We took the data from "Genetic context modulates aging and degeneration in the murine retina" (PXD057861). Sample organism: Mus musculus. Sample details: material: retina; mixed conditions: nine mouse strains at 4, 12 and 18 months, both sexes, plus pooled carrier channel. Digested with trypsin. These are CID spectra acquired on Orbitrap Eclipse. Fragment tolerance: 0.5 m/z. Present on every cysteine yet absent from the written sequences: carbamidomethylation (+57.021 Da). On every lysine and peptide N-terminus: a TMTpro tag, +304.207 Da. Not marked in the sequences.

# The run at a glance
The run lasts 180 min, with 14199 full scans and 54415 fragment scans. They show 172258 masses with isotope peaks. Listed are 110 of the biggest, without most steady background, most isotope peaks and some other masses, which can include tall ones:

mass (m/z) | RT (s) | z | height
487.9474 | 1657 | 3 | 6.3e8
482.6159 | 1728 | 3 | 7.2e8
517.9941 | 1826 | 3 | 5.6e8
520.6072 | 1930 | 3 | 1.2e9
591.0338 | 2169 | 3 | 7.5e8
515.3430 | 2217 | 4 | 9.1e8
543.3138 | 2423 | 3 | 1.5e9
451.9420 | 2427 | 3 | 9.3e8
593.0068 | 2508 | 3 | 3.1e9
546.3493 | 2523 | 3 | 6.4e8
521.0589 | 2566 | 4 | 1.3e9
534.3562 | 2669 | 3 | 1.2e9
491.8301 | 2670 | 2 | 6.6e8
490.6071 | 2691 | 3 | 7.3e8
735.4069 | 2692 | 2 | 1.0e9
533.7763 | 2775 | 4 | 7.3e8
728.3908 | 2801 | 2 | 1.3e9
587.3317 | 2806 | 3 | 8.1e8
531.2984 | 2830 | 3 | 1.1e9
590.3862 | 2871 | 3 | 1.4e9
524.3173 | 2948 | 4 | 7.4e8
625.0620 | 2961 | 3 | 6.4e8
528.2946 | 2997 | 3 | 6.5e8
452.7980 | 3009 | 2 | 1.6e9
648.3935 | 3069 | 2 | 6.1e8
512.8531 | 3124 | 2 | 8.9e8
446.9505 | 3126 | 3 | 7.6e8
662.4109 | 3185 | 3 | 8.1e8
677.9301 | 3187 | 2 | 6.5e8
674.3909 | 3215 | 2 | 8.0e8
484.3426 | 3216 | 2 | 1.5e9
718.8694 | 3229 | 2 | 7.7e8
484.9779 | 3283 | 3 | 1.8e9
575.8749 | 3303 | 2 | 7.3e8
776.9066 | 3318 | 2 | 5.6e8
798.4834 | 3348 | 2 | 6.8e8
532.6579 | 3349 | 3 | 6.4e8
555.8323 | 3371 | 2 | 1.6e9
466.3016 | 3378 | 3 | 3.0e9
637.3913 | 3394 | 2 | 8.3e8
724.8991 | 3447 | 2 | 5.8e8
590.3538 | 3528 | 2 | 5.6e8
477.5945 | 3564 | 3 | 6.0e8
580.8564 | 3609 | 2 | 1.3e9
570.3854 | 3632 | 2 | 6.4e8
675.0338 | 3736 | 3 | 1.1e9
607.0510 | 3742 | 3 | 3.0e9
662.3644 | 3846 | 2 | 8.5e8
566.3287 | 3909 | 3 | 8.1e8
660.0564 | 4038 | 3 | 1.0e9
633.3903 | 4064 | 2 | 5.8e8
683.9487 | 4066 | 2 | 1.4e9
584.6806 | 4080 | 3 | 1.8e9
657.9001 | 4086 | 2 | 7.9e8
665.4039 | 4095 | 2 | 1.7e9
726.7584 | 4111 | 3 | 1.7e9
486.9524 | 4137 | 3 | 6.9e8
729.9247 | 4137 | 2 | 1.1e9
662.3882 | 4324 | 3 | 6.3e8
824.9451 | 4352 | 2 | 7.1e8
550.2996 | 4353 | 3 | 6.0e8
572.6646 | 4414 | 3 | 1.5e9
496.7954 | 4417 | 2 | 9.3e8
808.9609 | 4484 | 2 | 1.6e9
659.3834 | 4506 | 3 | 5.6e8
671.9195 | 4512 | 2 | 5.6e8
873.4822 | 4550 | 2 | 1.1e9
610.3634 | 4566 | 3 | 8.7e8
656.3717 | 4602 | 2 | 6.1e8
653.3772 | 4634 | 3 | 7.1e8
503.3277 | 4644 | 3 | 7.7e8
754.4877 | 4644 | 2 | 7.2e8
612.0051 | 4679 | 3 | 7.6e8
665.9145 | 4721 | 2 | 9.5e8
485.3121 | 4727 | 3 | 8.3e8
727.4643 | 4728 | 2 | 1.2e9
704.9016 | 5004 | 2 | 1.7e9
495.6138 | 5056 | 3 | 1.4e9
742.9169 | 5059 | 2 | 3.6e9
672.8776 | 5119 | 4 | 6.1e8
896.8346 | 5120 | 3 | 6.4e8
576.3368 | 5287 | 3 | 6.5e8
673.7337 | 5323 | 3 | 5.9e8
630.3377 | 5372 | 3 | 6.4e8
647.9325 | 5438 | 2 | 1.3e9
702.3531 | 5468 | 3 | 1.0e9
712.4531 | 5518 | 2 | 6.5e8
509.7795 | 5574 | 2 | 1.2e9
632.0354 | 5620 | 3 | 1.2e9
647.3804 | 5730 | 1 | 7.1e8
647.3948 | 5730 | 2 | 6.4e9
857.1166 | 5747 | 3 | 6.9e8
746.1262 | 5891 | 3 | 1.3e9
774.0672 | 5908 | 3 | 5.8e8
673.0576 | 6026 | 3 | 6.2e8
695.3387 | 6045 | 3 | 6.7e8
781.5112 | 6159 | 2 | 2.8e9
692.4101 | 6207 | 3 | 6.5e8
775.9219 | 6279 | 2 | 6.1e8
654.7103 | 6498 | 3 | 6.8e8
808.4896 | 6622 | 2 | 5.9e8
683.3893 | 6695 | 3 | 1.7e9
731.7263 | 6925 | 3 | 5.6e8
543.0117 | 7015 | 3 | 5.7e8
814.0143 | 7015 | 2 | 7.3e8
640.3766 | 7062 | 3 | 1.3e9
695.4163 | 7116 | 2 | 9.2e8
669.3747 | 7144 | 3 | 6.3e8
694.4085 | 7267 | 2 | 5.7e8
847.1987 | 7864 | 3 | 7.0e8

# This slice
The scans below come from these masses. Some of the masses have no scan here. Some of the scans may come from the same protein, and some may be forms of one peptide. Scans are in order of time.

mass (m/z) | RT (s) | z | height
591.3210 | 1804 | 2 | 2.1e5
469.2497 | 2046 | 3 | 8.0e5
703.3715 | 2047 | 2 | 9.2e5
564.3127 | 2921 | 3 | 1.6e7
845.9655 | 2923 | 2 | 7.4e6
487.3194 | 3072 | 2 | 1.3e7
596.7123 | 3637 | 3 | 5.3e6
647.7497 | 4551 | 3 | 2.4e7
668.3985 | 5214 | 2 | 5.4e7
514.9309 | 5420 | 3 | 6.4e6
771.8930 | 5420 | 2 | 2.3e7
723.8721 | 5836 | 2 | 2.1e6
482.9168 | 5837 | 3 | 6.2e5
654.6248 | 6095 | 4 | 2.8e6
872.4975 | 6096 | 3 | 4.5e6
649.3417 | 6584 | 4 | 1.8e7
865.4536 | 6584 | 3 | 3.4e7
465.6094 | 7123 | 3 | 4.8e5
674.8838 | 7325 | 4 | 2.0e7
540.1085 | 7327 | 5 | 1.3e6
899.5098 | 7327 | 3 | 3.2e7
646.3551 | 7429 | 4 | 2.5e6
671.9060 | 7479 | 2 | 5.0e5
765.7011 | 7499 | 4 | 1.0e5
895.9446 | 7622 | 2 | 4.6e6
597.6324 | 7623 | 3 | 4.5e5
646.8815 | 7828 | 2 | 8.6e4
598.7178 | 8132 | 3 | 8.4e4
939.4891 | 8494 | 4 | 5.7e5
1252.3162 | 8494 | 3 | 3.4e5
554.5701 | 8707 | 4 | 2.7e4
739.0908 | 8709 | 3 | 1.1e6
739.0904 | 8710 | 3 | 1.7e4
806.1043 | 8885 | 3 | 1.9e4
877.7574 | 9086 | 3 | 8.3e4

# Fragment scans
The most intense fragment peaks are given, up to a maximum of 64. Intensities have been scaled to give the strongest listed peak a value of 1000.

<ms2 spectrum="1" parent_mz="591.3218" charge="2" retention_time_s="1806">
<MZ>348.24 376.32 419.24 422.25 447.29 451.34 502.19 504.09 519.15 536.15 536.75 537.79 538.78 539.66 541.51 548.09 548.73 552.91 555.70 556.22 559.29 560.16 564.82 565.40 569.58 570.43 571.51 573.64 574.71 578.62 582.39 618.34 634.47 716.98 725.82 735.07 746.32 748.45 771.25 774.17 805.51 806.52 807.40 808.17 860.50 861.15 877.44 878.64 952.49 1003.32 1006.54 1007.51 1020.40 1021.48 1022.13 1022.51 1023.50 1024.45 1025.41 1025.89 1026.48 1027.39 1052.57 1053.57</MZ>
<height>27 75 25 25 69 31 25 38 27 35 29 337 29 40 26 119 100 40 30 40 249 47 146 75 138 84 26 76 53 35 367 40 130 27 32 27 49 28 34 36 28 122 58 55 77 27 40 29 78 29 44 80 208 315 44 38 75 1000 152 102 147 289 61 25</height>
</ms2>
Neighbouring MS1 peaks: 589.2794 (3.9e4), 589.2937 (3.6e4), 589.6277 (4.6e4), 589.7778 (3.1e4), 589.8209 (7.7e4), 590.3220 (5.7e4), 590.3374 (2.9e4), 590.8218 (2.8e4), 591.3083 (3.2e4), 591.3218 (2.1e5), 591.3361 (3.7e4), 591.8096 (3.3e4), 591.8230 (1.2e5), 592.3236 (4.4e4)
Putative peptide: AAGNQNFR
Conf.: 0.90
Fragment ions: 348.24 = a1 | 376.32 = b1 | 447.29 = b2 | 582.39 = precursor-H2O 2+ | 618.34 = b4 | 806.52 = y7 | 807.40 = y7 M+1 | 860.50 = b6 | 1007.51 = b7

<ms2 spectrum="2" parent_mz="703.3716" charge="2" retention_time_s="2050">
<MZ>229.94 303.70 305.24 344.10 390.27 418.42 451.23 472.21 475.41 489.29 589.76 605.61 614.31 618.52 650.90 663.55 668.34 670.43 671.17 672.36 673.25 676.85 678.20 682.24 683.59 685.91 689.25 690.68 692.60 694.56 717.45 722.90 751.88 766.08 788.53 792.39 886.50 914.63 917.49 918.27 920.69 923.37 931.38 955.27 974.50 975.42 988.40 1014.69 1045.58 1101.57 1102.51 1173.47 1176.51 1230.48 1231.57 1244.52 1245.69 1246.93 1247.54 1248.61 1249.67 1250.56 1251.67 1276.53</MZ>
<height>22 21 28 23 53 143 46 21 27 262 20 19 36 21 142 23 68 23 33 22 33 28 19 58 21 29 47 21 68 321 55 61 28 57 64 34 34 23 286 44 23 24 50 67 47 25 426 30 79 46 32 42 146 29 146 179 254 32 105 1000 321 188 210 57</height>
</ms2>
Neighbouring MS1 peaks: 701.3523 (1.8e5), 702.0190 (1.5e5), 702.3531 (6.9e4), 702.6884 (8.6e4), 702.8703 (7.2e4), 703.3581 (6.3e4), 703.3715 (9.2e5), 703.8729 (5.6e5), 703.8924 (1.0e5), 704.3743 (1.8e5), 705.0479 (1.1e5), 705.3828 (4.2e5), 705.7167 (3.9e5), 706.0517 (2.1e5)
Putative peptide: IGNQAEGAGER
Conf.: 0.99
Fragment ions: 344.10 = y3-NH3 | 390.27 = a1 | 418.42 = b1 | 472.21 = y5-NH3 | 475.41 = b2 | 489.29 = y5 | 689.25 = y7 | 694.56 = precursor-H2O 2+ | 717.45 = b4 | 788.53 = b5 | 917.49 = b6 | 931.38 = y9 | 974.50 = b7 | 975.42 = b7 M+1 | 988.40 = y10 | 1045.58 = b8 | 1231.57 = b10

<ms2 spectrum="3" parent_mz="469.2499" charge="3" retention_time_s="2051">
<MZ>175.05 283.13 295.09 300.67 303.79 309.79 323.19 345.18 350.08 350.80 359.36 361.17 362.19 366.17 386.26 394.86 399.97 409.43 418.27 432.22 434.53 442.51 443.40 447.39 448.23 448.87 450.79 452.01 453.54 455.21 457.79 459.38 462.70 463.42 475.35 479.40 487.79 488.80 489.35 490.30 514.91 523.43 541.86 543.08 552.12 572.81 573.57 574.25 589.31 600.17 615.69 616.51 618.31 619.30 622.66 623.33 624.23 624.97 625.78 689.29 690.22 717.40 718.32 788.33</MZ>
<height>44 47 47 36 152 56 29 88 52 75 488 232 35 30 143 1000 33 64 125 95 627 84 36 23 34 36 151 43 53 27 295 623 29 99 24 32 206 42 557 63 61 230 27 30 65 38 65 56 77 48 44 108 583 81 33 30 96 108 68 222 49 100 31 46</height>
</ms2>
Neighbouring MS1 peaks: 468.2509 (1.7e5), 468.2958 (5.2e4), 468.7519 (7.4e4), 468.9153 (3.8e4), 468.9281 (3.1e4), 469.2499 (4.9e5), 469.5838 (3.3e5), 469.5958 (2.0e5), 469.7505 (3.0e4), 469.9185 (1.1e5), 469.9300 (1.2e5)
Same neutral mass as scan 2, at another charge and at about the same time. Recurring here: that scan's b1, b2, b4, y5 and y7.
Putative peptide: IGNQAEGAGER
Conf.: 0.99
Fragment ions: 175.05 = y1 | 309.79 = y6 2+ | 345.18 = y7 2+ | 359.36 = b4 2+ | 361.17 = y3 | 362.19 = y3 M+1 | 394.86 = b5 2+ | 418.27 = b1 | 432.22 = y4 | 447.39 = a2 | 459.38 = b6 2+ | 463.42 = precursor-H2O 3+ | 475.35 = b2 | 487.79 = b7 2+ | 489.35 = y5 | 490.30 = y5 M+1 | 523.43 = b8 2+ | 589.31 = b3 | 616.51 = b10 2+ | 618.31 = y6 | 619.30 = y6 M+1 | 689.29 = y7 | 690.22 = y7 M+1 | 717.40 = b4 | 718.32 = b4 M+1

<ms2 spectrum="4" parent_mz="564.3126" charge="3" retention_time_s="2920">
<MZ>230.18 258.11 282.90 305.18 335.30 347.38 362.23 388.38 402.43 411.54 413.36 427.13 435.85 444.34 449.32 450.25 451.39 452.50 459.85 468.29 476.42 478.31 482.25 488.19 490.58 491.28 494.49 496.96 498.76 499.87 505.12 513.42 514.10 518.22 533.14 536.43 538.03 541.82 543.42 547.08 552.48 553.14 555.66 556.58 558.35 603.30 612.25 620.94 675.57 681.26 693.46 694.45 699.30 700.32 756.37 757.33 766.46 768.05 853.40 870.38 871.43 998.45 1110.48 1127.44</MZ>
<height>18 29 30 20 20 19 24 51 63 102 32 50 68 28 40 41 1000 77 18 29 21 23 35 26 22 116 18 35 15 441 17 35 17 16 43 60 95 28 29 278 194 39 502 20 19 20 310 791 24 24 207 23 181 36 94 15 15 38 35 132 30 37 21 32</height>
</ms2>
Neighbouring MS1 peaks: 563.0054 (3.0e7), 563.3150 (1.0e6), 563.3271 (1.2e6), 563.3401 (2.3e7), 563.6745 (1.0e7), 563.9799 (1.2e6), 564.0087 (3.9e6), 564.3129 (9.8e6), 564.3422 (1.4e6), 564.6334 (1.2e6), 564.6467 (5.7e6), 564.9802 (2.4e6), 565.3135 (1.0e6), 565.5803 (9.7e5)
Putative peptide: GSSYGNQELK
Conf.: 0.99
Fragment ions: 282.90 = y2 2+ | 362.23 = b1 | 411.54 = y4 2+ | 435.85 = b6 2+ | 449.32 = b2 | 451.39 = y1 | 452.50 = y1 M+1 | 468.29 = y5 2+ | 496.96 = y6 2+ | 499.87 = b7 2+ | 536.43 = b3 | 555.66 = b8-H2O 2+ | 612.25 = b9-H2O 2+ | 620.94 = b9 2+ | 693.46 = y3 | 694.45 = y3 M+1 | 699.30 = b4 | 700.32 = b4 M+1 | 756.37 = b5 | 757.33 = b5 M+1 | 870.38 = b6 | 871.43 = b6 M+1 | 998.45 = b7 | 1127.44 = b8

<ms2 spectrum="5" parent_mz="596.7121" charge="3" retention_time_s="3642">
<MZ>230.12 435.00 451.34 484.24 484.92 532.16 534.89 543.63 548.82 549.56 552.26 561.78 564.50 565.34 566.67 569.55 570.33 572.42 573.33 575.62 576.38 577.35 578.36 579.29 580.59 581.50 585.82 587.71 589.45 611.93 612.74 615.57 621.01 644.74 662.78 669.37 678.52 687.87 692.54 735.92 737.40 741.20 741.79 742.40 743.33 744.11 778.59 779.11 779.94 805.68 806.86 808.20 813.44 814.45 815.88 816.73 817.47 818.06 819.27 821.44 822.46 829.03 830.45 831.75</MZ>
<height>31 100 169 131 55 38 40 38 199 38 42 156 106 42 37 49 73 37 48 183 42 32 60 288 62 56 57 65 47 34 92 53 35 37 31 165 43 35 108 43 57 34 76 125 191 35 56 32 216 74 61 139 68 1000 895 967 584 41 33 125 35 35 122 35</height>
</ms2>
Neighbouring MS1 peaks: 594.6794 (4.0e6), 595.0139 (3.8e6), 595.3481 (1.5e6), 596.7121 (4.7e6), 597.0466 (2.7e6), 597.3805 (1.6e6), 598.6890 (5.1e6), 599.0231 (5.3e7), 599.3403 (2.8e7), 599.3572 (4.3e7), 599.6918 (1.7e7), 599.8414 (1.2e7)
Putative peptide: KMVEQLK
Conf.: 0.90
Fragment ions: 435.00 = b2 2+ | 451.34 = y1 | 484.24 = b3 2+ | 548.82 = b4 2+ | 564.50 = y2 | 565.34 = y2 M+1 | 612.74 = b5 2+ | 669.37 = b6 2+ | 692.54 = y3 | 821.44 = y4 | 822.46 = y4 M+1

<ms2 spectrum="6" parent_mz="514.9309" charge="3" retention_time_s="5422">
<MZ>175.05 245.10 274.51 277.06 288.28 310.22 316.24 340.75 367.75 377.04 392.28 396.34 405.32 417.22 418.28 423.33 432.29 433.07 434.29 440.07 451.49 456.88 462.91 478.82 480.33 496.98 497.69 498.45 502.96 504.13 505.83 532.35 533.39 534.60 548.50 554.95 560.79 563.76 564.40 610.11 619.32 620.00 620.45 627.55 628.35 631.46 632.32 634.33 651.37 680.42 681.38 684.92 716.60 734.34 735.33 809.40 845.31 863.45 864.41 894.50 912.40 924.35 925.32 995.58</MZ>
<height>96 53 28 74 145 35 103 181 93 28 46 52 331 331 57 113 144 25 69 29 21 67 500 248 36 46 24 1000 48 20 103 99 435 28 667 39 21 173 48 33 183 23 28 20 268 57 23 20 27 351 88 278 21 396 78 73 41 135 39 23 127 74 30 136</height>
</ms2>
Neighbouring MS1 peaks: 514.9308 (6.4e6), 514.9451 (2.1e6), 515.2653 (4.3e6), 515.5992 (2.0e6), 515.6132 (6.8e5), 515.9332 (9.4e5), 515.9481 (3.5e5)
Putative peptide: EVFEDAMEIR
Conf.: 0.99
Fragment ions: 175.05 = y1 | 288.28 = y2 | 310.22 = y5 2+ | 340.75 = b3 2+ | 367.75 = y6 2+ | 405.32 = b4 2+ | 417.22 = y3 | 418.28 = y3 M+1 | 423.33 = y7-H2O 2+ | 432.29 = y7 2+ | 434.29 = b1 | 462.91 = b5 2+ | 498.45 = b6 2+ | 505.83 = y8 2+ | 533.39 = b2 | 548.50 = y4 | 563.76 = b7 2+ | 619.32 = y5 | 628.35 = b8 2+ | 680.42 = b3 | 681.38 = b3 M+1 | 684.92 = b9 2+ | 734.34 = y6 | 735.33 = y6 M+1 | 809.40 = b4 | 863.45 = y7 | 864.41 = y7 M+1 | 995.58 = b6

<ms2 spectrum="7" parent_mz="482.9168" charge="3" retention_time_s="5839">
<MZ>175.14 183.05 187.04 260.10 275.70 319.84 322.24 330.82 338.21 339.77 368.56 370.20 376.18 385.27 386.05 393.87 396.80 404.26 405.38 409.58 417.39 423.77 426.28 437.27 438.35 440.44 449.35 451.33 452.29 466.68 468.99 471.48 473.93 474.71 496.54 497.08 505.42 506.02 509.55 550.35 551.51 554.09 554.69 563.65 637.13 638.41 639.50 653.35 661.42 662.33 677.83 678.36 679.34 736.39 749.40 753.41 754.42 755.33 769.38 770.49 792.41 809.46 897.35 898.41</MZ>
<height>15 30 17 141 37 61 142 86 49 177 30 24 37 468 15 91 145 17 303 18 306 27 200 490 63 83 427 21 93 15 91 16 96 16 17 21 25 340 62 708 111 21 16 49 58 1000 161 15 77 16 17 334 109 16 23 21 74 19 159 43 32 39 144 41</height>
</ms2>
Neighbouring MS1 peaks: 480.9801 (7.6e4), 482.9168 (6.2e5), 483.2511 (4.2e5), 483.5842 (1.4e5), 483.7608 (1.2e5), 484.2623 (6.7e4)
Putative peptide: FGEMQLDFR
Conf.: 0.99
Fragment ions: 275.70 = y4 2+ | 322.24 = y2 | 330.82 = y5-H2O 2+ | 339.77 = y5 2+ | 376.18 = b4-H2O 2+ | 385.27 = b4 2+ | 405.38 = y6 2+ | 437.27 = y3 | 438.35 = y3 M+1 | 440.44 = b5-H2O 2+ | 449.35 = b5 2+ | 452.29 = b1 | 506.02 = b6 2+ | 550.35 = y4 | 551.51 = y4 M+1 | 638.41 = b3 | 639.50 = b3 M+1 | 678.36 = y5 | 679.34 = y5 M+1 | 769.38 = b4 | 770.49 = b4 M+1 | 792.41 = y6-NH3 | 809.46 = y6 | 897.35 = b5 | 898.41 = b5 M+1

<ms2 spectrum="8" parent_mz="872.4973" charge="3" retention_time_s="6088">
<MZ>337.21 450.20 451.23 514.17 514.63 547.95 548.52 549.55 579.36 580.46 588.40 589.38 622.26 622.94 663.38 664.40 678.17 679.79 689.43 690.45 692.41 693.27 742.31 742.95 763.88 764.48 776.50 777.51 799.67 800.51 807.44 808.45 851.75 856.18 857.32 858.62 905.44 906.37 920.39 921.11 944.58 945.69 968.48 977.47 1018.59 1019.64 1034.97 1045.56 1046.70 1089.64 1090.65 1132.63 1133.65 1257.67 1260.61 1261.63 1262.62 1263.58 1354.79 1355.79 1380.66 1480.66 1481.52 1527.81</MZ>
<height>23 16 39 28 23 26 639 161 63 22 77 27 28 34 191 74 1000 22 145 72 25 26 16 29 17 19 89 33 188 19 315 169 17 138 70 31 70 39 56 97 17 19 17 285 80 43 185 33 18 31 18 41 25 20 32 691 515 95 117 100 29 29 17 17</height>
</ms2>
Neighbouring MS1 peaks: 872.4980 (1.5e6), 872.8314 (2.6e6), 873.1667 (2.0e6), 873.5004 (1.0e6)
Putative peptide: ALVTPASTSEPPAALELDPK
Conf.: 0.99
Fragment ions: 451.23 = y1 | 548.52 = y2 | 549.55 = y2 M+1 | 588.40 = b3 | 589.38 = b3 M+1 | 663.38 = y3 | 664.40 = y3 M+1 | 678.17 = y10 2+ | 679.79 = b11 2+ | 689.43 = b4 | 690.45 = b4 M+1 | 776.50 = y4 | 777.51 = y4 M+1 | 799.67 = b14 2+ | 856.18 = b15 2+ | 905.44 = y5 | 906.37 = y5 M+1 | 920.39 = b16 2+ | 944.58 = b7 | 977.47 = b17 2+ | 1018.59 = y6 | 1019.64 = y6 M+1 | 1034.97 = b18 2+ | 1045.56 = b8 | 1046.70 = b8 M+1 | 1089.64 = y7 | 1090.65 = y7 M+1 | 1132.63 = b9 | 1133.65 = b9 M+1 | 1257.67 = y9 | 1261.63 = b10 | 1262.62 = b10 M+1 | 1354.79 = y10 | 1355.79 = y10 M+1

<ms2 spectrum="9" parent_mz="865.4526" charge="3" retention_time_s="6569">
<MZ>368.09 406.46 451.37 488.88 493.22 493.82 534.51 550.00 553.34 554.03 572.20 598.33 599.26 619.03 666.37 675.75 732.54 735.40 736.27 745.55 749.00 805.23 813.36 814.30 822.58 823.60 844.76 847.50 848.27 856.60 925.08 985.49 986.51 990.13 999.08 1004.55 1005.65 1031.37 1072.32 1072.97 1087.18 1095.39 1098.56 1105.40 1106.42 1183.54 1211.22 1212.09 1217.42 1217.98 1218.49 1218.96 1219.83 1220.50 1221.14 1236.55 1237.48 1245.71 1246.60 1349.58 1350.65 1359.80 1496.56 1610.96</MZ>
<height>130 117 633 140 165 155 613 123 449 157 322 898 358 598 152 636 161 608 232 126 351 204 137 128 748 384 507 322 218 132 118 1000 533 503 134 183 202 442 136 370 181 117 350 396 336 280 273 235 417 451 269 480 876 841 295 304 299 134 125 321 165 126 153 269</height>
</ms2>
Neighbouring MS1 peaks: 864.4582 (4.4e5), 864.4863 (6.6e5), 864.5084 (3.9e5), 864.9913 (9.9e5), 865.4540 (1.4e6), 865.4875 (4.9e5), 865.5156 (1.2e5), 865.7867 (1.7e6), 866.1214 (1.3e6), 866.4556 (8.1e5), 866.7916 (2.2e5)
Putative peptide: TQPTDEEMLFIYSHFK
Conf.: 0.99
Fragment ions: 368.09 = y3 2+ | 406.46 = b1 | 451.37 = y1 | 488.88 = b6 2+ | 493.22 = y5 2+ | 550.00 = y6 2+ | 598.33 = y2 | 599.26 = y2 M+1 | 619.03 = b8 2+ | 666.37 = b9-H2O 2+ | 675.75 = b9 2+ | 732.54 = b4 | 735.40 = y3 | 736.27 = y3 M+1 | 745.55 = y9 2+ | 749.00 = b10 2+ | 805.23 = b11 2+ or y4-NH3 | 822.58 = y4 | 823.60 = y4 M+1 | 847.50 = b5 | 985.49 = y5 | 986.51 = y5 M+1 | 990.13 = b14-H2O 2+ | 999.08 = b14 2+ | 1031.37 = y14 2+ | 1072.97 = b15 2+ | 1095.39 = y15 2+ | 1098.56 = y6 | 1105.40 = b7 | 1106.42 = b7 M+1 | 1236.55 = b8 | 1237.48 = b8 M+1 | 1245.71 = y7 | 1246.60 = y7 M+1 | 1349.58 = b9 | 1350.65 = b9 M+1 | 1496.56 = b10

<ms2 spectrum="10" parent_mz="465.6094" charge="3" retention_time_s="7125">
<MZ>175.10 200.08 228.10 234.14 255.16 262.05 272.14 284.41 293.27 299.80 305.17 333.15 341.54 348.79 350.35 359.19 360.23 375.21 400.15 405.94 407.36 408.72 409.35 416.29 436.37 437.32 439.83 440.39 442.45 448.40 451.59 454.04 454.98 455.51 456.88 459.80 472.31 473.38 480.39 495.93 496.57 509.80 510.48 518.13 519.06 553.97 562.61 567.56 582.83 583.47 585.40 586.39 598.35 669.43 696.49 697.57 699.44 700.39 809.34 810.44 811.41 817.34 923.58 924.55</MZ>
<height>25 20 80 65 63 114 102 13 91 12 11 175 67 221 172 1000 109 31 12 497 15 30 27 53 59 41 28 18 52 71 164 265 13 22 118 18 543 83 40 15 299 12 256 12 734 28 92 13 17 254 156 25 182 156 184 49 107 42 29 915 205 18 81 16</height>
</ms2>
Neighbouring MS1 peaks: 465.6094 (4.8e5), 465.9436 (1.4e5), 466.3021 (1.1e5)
Putative peptide: MFLNLLSPR
Conf.: 0.99
Fragment ions: 175.10 = y1 | 255.16 = y2-NH3 | 272.14 = y2 | 293.27 = y5 2+ | 348.79 = b3 2+ | 350.35 = y6 2+ | 359.19 = y3 | 360.23 = y3 M+1 | 405.94 = b4 2+ | 436.37 = b1 | 472.31 = y4 | 473.38 = y4 M+1 | 480.39 = y8 2+ | 519.06 = b6 2+ | 562.61 = b7 2+ | 583.47 = b2 | 585.40 = y5 | 586.39 = y5 M+1 | 696.49 = b3 | 697.57 = b3 M+1 | 699.44 = y6 | 700.39 = y6 M+1 | 810.44 = b4 | 811.41 = b4 M+1 | 923.58 = b5 | 924.55 = b5 M+1

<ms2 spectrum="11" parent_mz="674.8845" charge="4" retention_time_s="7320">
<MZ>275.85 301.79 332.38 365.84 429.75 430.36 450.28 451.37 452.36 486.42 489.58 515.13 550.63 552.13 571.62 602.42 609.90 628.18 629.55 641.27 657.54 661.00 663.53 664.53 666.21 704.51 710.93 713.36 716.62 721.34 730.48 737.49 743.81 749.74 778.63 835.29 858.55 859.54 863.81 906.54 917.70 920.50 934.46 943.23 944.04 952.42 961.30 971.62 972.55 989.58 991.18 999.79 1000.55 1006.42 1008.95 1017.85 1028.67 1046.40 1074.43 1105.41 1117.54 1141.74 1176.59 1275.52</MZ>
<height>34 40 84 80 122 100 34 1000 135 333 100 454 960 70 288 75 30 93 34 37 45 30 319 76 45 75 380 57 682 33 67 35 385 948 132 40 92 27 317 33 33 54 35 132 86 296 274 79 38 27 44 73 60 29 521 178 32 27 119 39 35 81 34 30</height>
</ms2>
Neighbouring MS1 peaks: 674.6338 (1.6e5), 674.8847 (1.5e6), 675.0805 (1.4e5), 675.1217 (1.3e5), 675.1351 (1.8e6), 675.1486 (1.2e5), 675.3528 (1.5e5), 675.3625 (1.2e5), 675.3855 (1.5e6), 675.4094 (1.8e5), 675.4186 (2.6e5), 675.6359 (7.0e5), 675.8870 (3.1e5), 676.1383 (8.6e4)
Putative peptide: AILQQLGLNSTCDDSILVK
Conf.: 0.99
Fragment ions: 275.85 = y2 2+ | 332.38 = y3 2+ | 451.37 = y1 | 452.36 = y1 M+1 | 486.42 = b6 2+ | 489.58 = b2 | 515.13 = b7 2+ | 550.63 = y2 | 571.62 = b8 2+ | 602.42 = b3 | 663.53 = y3 | 664.53 = y3 M+1 | 730.48 = b4 | 778.63 = y11 2+ | 835.29 = y12 2+ | 858.55 = b5 | 859.54 = b5 M+1 | 863.81 = y5 or y13 2+ | 917.70 = b14 2+ | 952.42 = b15-H2O 2+ | 961.30 = b15 2+ | 971.62 = b6 | 972.55 = b6 M+1 | 1008.95 = b16-H2O 2+ | 1017.85 = b16 2+ | 1028.67 = b7 | 1074.43 = b17 2+ | 1141.74 = b8

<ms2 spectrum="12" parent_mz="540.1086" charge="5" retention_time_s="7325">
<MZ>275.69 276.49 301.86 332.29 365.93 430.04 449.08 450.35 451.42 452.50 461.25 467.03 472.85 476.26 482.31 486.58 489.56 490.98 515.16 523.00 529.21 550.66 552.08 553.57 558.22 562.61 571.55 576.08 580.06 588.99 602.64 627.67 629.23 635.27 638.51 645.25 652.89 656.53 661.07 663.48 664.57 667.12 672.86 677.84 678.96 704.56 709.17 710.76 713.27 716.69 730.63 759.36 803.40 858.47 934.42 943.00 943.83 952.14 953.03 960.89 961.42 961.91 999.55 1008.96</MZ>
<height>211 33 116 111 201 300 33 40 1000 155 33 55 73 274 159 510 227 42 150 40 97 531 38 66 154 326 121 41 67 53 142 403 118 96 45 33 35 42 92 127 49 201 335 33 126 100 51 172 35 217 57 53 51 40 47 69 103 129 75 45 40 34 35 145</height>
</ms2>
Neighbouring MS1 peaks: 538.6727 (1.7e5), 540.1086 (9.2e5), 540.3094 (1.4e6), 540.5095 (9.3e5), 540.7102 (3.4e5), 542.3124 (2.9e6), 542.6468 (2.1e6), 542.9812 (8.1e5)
Same neutral mass as scan 11, in a different charge state and at about the same time. Recurring here: that scan's b2, b3, b4, b6 2+, b7 2+, y1 and y2.
Putative peptide: AILQQLGLNSTCDDSILVK
Conf.: 0.99
Fragment ions: 451.42 = y1 | 452.50 = y1 M+1 | 486.58 = b6 2+ | 489.56 = b2 | 515.16 = b7 2+ | 550.66 = y2 | 602.64 = b3 | 627.67 = y8 2+ | 730.63 = b4 | 943.83 = a6 | 952.14 = b15-H2O 2+ | 1008.96 = b16-H2O 2+

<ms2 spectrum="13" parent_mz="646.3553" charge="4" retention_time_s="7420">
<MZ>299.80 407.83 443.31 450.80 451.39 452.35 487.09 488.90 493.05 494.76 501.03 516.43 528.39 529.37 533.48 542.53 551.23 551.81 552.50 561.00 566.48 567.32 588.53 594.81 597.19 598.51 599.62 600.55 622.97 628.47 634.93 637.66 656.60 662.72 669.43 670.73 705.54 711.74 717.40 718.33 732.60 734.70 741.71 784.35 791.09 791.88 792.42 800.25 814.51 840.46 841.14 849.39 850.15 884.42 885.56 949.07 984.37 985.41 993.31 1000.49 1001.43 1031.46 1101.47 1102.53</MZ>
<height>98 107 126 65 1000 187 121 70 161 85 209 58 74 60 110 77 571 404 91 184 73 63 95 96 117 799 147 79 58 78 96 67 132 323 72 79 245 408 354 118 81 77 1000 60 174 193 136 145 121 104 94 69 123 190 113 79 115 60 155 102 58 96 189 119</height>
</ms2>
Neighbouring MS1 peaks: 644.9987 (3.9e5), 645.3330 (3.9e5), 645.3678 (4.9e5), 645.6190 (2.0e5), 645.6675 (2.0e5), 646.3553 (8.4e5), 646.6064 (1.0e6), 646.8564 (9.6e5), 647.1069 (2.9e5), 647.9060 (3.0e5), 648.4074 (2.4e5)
Putative peptide: LSPDPWTPETGLVTDAFK
Conf.: 0.99
Fragment ions: 299.80 = y2 2+ | 443.31 = y5 2+ | 451.39 = y1 | 452.35 = y1 M+1 | 493.05 = y6 2+ | 598.51 = y2 | 599.62 = y2 M+1 | 628.47 = y9 2+ | 669.43 = y3 | 717.40 = b4 | 718.33 = b4 M+1 | 732.60 = y11-H2O 2+ | 741.71 = y11 2+ | 784.35 = y4 | 791.09 = b12-H2O 2+ | 800.25 = b12 2+ | 814.51 = b5 | 840.46 = b13-H2O 2+ | 885.56 = y5 | 993.31 = b16 2+ | 1000.49 = b6 | 1001.43 = b6 M+1

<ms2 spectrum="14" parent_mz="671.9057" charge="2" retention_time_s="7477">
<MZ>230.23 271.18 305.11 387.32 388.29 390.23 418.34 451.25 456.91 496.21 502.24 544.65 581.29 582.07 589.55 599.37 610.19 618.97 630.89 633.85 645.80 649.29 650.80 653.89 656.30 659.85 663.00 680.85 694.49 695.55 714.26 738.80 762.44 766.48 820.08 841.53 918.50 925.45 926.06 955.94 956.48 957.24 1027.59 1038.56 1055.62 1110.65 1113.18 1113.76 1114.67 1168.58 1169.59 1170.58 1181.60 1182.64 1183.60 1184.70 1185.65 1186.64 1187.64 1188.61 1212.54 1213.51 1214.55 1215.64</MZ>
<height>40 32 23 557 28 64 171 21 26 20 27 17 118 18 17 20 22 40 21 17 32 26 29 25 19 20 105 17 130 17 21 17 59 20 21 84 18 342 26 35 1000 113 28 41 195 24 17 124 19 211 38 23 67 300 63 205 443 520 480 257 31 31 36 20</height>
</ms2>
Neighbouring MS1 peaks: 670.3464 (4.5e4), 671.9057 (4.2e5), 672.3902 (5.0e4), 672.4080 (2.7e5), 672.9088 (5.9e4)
Putative peptide: LYLFDVLR
Conf.: 0.99
Fragment ions: 271.18 = y2-NH3 | 387.32 = y3 | 388.29 = y3 M+1 | 390.23 = a1 | 418.34 = b1 | 502.24 = y4 | 581.29 = b2 | 649.29 = y5 | 663.00 = precursor-H2O 2+ | 694.49 = b3 | 695.55 = b3 M+1 | 762.44 = y6 | 841.53 = b4 | 925.45 = y7 | 956.48 = b5 | 1027.59 = a6 | 1038.56 = b6-NH3 | 1055.62 = b6 | 1168.58 = b7 | 1169.59 = b7 M+1

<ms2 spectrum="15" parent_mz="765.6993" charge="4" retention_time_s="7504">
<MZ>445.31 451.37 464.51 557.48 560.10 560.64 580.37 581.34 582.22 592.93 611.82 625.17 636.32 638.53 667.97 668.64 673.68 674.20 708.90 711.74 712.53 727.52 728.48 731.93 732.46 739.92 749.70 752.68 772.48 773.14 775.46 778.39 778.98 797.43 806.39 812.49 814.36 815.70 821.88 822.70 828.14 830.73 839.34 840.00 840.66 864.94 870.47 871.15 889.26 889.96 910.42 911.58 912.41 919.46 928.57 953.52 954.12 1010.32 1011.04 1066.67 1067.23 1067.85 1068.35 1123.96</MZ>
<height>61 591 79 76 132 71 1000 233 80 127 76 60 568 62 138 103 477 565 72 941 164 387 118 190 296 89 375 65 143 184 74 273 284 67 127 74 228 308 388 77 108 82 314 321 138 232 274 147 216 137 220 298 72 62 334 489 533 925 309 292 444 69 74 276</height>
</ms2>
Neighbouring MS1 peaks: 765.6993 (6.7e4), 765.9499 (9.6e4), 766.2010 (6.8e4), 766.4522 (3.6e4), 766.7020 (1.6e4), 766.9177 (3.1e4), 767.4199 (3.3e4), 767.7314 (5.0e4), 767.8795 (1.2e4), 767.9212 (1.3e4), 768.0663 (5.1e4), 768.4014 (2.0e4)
Putative peptide: LIKEELQSQVELLNSFEK
Conf.: 0.99
Fragment ions: 451.37 = y1 | 580.37 = y2 | 581.34 = y2 M+1 | 667.97 = b6 2+ | 727.52 = y3 | 728.48 = y3 M+1 | 731.93 = b7 2+ | 775.46 = b8 2+ | 797.43 = y4-NH3 | 814.36 = y4 | 830.73 = b9-H2O 2+ | 840.00 = b9 2+ | 889.26 = b10 2+ | 928.57 = y5 | 953.52 = b11 2+ | 1010.32 = b12 2+ | 1066.67 = b13 2+ | 1123.96 = b14 2+

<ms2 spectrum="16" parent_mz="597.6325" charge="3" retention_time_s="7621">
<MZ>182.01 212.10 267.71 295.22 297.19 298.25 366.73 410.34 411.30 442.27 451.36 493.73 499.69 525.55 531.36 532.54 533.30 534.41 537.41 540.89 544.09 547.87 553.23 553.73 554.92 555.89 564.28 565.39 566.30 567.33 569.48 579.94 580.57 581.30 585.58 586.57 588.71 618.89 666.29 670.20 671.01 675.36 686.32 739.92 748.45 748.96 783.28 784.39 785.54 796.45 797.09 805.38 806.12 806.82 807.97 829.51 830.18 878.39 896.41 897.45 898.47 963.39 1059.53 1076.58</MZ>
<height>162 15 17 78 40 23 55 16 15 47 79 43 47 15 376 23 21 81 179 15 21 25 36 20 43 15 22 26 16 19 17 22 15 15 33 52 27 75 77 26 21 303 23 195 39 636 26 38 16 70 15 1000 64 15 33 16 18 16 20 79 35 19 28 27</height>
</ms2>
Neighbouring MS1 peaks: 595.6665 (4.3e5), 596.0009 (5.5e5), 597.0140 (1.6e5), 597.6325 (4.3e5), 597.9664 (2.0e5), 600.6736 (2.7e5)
Against scan 9, this peptide measures about 803.46 Da lighter. The peaks in common include scan 9's b8 2+, b9 2+ and b10 2+. Shifted by that mass: scan 9's y5 to 182.01 (y1 here), y6 to 295.22 (y2 here), y7 to 442.27 (y3 here).
Putative peptide: TQPTDEEMLFIY
Conf.: 0.90
Fragment ions: 182.01 = y1 | 295.22 = y2 | 442.27 = y3 | 534.41 = b2 | 537.41 = y4-H2O | 618.89 = b8 2+ | 675.36 = b9 2+ | 686.32 = y5 | 739.92 = b10-H2O 2+ | 748.96 = b10 2+ | 805.38 = b11 2+ | 1059.53 = y8

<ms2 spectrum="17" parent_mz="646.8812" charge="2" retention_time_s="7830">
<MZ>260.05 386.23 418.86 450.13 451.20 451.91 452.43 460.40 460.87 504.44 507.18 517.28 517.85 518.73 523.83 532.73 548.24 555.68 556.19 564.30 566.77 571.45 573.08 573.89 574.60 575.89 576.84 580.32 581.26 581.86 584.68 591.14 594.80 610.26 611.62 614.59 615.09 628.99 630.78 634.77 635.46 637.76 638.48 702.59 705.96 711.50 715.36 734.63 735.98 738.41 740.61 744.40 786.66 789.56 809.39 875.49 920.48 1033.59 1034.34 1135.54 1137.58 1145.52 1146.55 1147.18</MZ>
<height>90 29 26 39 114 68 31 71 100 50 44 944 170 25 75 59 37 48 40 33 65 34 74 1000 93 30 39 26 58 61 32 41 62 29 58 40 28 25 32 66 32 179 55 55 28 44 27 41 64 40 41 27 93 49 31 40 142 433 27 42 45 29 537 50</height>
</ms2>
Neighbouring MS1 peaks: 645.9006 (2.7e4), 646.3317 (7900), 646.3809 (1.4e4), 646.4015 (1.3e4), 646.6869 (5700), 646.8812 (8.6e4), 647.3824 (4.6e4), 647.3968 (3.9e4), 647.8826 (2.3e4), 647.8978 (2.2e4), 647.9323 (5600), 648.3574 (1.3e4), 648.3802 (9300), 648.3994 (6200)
Putative peptide: NLGLSMLLQ
Conf.: 0.90
Fragment ions: 260.05 = y2 | 571.45 = b3-H2O | 637.76 = precursor-H2O 2+ | 702.59 = b4 | 744.40 = y7-NH3 | 789.56 = b5 | 920.48 = b6 | 1033.59 = b7 | 1146.55 = b8

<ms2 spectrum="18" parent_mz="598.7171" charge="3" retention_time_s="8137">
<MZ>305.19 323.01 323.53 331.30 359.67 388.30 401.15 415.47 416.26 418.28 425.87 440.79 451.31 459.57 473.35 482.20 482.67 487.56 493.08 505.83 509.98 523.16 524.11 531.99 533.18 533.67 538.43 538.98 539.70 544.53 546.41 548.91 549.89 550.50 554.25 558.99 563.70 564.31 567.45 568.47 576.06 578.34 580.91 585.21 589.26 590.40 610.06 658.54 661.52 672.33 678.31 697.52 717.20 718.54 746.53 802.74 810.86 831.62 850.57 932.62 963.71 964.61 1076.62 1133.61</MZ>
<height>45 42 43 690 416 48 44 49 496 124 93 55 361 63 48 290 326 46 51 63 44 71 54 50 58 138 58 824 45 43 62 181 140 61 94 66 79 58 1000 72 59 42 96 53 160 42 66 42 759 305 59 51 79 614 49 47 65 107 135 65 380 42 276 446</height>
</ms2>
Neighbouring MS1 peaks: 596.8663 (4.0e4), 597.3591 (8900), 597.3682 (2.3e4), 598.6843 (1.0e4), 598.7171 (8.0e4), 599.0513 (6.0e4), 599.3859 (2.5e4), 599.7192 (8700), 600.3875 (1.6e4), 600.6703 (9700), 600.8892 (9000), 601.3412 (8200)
Putative peptide: LFDGLILGPLK
Conf.: 0.99
Fragment ions: 331.30 = y3 2+ | 416.26 = y5 2+ | 418.28 = b1 | 425.87 = b5 2+ | 451.31 = y1 | 482.67 = b6 2+ | 538.98 = b7 2+ | 546.41 = y2-H2O | 564.31 = y2 | 567.45 = b8 2+ | 661.52 = y3 | 672.33 = b10 2+ | 718.54 = y4 | 831.62 = y5 | 850.57 = b5 | 963.71 = b6 | 964.61 = b6 M+1 | 1076.62 = b7 | 1133.61 = b8

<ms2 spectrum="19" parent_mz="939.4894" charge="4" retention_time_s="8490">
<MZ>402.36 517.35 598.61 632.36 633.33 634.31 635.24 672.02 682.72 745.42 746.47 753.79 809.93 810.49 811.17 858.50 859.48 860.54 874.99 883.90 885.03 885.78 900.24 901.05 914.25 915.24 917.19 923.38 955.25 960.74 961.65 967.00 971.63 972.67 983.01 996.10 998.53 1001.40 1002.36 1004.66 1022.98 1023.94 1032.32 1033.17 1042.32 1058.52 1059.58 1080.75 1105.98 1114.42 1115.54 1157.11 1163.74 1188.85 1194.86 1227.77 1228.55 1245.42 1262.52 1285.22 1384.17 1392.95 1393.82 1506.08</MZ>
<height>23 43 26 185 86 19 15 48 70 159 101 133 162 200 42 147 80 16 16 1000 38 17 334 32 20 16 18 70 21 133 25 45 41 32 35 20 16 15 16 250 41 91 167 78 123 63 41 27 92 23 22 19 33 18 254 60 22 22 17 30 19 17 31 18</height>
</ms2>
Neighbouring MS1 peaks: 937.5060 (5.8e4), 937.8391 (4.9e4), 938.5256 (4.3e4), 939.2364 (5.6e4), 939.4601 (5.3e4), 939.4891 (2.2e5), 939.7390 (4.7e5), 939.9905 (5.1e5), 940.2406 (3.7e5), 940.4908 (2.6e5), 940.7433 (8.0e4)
Putative peptide: DVDKEFYLFPTVFDENESLLLDDNIR
Conf.: 0.99
Fragment ions: 402.36 = y3 | 517.35 = y4 | 598.61 = b5 2+ | 632.36 = y5 | 633.33 = y5 M+1 | 672.02 = b6 2+ | 745.42 = y6 | 753.79 = b7 2+ | 809.93 = b8 2+ | 858.50 = y7 | 859.48 = y7 M+1 | 883.90 = b9 2+ | 971.63 = y8 | 972.67 = y8 M+1 | 1032.32 = b12 2+ | 1058.52 = y9 | 1059.58 = y9 M+1 | 1105.98 = b13 2+ | 1227.77 = b15 2+

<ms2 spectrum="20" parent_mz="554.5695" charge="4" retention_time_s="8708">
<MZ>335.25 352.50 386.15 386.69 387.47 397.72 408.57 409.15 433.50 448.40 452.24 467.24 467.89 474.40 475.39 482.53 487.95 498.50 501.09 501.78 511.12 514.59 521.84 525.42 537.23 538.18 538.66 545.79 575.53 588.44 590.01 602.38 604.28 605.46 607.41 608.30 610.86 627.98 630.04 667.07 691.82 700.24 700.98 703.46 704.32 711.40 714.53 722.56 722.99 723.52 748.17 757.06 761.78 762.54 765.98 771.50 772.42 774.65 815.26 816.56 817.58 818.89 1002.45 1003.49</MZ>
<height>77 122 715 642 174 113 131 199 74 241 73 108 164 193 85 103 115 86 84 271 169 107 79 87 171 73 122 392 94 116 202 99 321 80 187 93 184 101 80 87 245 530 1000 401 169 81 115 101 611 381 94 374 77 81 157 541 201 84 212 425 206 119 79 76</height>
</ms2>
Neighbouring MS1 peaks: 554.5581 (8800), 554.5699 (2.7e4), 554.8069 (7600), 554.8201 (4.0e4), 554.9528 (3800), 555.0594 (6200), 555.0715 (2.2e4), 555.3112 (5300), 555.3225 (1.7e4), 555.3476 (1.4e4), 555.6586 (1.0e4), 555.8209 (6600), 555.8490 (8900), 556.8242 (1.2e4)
Putative peptide: LADVLWNSQIPLLICR
Conf.: 0.90
Fragment ions: 335.25 = y2 | 448.40 = y3 | 602.38 = b8 2+ | 604.28 = b3 | 605.46 = b3 M+1 | 607.41 = y10 2+ | 700.24 = y11 2+ | 703.46 = b4 | 704.32 = b4 M+1 | 722.99 = b10 2+ | 757.06 = y12 2+ | 771.50 = y6 | 772.42 = y6 M+1 | 816.56 = b5 | 817.58 = b5 M+1

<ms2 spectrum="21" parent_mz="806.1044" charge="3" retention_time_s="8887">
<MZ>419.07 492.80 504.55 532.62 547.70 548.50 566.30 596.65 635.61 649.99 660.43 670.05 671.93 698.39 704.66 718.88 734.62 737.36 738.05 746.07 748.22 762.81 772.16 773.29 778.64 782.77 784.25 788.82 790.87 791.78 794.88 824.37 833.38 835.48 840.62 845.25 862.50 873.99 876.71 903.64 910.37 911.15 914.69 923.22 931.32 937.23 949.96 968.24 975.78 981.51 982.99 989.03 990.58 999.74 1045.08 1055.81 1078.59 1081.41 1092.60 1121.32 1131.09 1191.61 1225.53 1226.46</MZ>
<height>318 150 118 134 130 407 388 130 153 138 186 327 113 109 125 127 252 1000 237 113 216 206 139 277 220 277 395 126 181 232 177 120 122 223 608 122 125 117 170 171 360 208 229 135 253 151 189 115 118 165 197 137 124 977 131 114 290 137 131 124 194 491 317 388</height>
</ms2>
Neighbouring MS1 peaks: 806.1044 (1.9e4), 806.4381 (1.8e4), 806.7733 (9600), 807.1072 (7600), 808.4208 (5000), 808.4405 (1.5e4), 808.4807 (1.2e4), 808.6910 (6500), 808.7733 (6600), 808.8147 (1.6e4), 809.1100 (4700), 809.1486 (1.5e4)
Putative peptide: LFGDPDEFPLAHLLQPFR
Conf.: 0.99
Fragment ions: 419.07 = y3 | 547.70 = y9 2+ | 596.65 = y10 2+ | 660.43 = y5 | 670.05 = y11 2+ | 734.62 = y12 2+ | 737.36 = b4 | 773.29 = y6 | 791.78 = y13 2+ | 840.62 = y14 2+ | 910.37 = y7 | 931.32 = b6-H2O | 981.51 = y8 | 999.74 = b15 2+ or y17 2+ | 1078.59 = b7 | 1191.61 = y10 | 1225.53 = b8

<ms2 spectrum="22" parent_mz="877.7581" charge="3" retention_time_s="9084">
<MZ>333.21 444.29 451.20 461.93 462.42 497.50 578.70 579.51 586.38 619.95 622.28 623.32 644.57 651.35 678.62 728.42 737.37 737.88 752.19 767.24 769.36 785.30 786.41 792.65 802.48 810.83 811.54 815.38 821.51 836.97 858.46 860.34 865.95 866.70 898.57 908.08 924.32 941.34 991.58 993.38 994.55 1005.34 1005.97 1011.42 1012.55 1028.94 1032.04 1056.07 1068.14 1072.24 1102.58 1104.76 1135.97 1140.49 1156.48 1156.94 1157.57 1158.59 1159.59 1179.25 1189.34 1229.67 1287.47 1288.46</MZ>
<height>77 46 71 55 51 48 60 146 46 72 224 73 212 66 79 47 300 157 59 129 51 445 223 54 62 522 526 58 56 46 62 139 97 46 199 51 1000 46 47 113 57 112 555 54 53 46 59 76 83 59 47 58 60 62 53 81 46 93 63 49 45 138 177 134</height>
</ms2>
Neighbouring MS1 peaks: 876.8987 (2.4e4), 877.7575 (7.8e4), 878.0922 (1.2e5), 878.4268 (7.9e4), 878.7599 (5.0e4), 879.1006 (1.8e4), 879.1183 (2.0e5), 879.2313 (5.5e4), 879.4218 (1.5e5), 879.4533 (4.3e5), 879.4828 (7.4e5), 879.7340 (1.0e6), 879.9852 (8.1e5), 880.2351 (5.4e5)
Putative peptide: LADYPEYMWFLLYCEGTR
Conf.: 0.99
Fragment ions: 333.21 = y3 | 444.29 = y4-H2O | 462.42 = y4 | 586.38 = b3-H2O | 622.28 = y5 | 623.32 = y5 M+1 | 644.57 = b8 2+ | 737.37 = b9 2+ | 767.24 = y6-H2O or b4 | 785.30 = y6 | 786.41 = y6 M+1 | 810.83 = b10 2+ | 898.57 = y7 | 924.32 = b12 2+ | 993.38 = b6 or y8-H2O | 1005.97 = b13 2+ | 1011.42 = y8 | 1072.24 = y16 2+ | 1156.48 = b7 | 1158.59 = y9 | 1159.59 = y9 M+1 | 1287.47 = b8 | 1288.46 = b8 M+1

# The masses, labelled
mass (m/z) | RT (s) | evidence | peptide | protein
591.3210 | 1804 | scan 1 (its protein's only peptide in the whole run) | AAGNQNFR | Tomm34 (rests on one peptide)
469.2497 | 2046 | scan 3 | IGNQAEGAGER | Pcbp4
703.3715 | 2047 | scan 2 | IGNQAEGAGER | Pcbp4
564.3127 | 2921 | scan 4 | GSSYGNQELK | Agpat3
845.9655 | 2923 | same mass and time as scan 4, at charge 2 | GSSYGNQELK | Agpat3
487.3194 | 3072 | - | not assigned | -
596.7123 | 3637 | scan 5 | KMVEQLK | Gng3
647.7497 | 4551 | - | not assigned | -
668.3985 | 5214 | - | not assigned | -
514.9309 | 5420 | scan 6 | EVFEDAMEIR | Ncl
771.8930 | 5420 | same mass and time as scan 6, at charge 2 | EVFEDAMEIR | Ncl
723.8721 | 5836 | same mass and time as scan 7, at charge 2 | FGEMQLDFR | Stt3b
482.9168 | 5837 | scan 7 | FGEMQLDFR | Stt3b
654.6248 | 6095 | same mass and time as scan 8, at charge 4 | ALVTPASTSEPPAALELDPK | Reep6
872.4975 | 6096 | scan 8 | ALVTPASTSEPPAALELDPK | Reep6
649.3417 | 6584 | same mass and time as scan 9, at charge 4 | TQPTDEEMLFIYSHFK | Dbi
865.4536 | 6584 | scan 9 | TQPTDEEMLFIYSHFK | Dbi
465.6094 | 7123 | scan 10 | MFLNLLSPR | Gtpbp1
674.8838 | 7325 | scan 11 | AILQQLGLNSTCDDSILVK | Hk1
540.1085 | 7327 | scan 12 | AILQQLGLNSTCDDSILVK | Hk1
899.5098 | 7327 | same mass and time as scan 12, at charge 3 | AILQQLGLNSTCDDSILVK | Hk1
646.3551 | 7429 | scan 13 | LSPDPWTPETGLVTDAFK | Acsl3
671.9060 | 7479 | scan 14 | LYLFDVLR | Asns
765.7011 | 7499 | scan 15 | LIKEELQSQVELLNSFEK | Tpp2
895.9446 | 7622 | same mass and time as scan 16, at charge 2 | TQPTDEEMLFIY | Dbi
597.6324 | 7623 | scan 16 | TQPTDEEMLFIY | Dbi
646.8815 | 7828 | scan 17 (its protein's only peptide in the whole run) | NLGLSMLLQ | Rnf187 (rests on one peptide)
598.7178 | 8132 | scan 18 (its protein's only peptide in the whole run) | LFDGLILGPLK | Irf3 (rests on one peptide)
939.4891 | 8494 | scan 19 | DVDKEFYLFPTVFDENESLLLDDNIR | Cp
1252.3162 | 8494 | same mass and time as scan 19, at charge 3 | DVDKEFYLFPTVFDENESLLLDDNIR | Cp
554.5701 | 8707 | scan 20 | LADVLWNSQIPLLICR | Nae1
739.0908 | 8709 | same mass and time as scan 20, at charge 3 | LADVLWNSQIPLLICR | Nae1
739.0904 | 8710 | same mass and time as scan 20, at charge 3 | LADVLWNSQIPLLICR | Nae1
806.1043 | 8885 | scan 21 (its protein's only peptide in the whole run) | LFGDPDEFPLAHLLQPFR | Pdcd7 (rests on one peptide)
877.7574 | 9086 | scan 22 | LADYPEYMWFLLYCEGTR | Agpat3

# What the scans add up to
- Scans 4 and 22: 2 peptides of 1-acyl-sn-glycerol-3-phosphate acyltransferase gamma (Agpat3, Q9D517). These scans cover residues 162-179 and 364-373 of its 376 residues.
- Scans 9 and 16: 2 peptides of Acyl-CoA-binding protein (Dbi, P31786). These scans cover residues 18-33 of its 87 residues.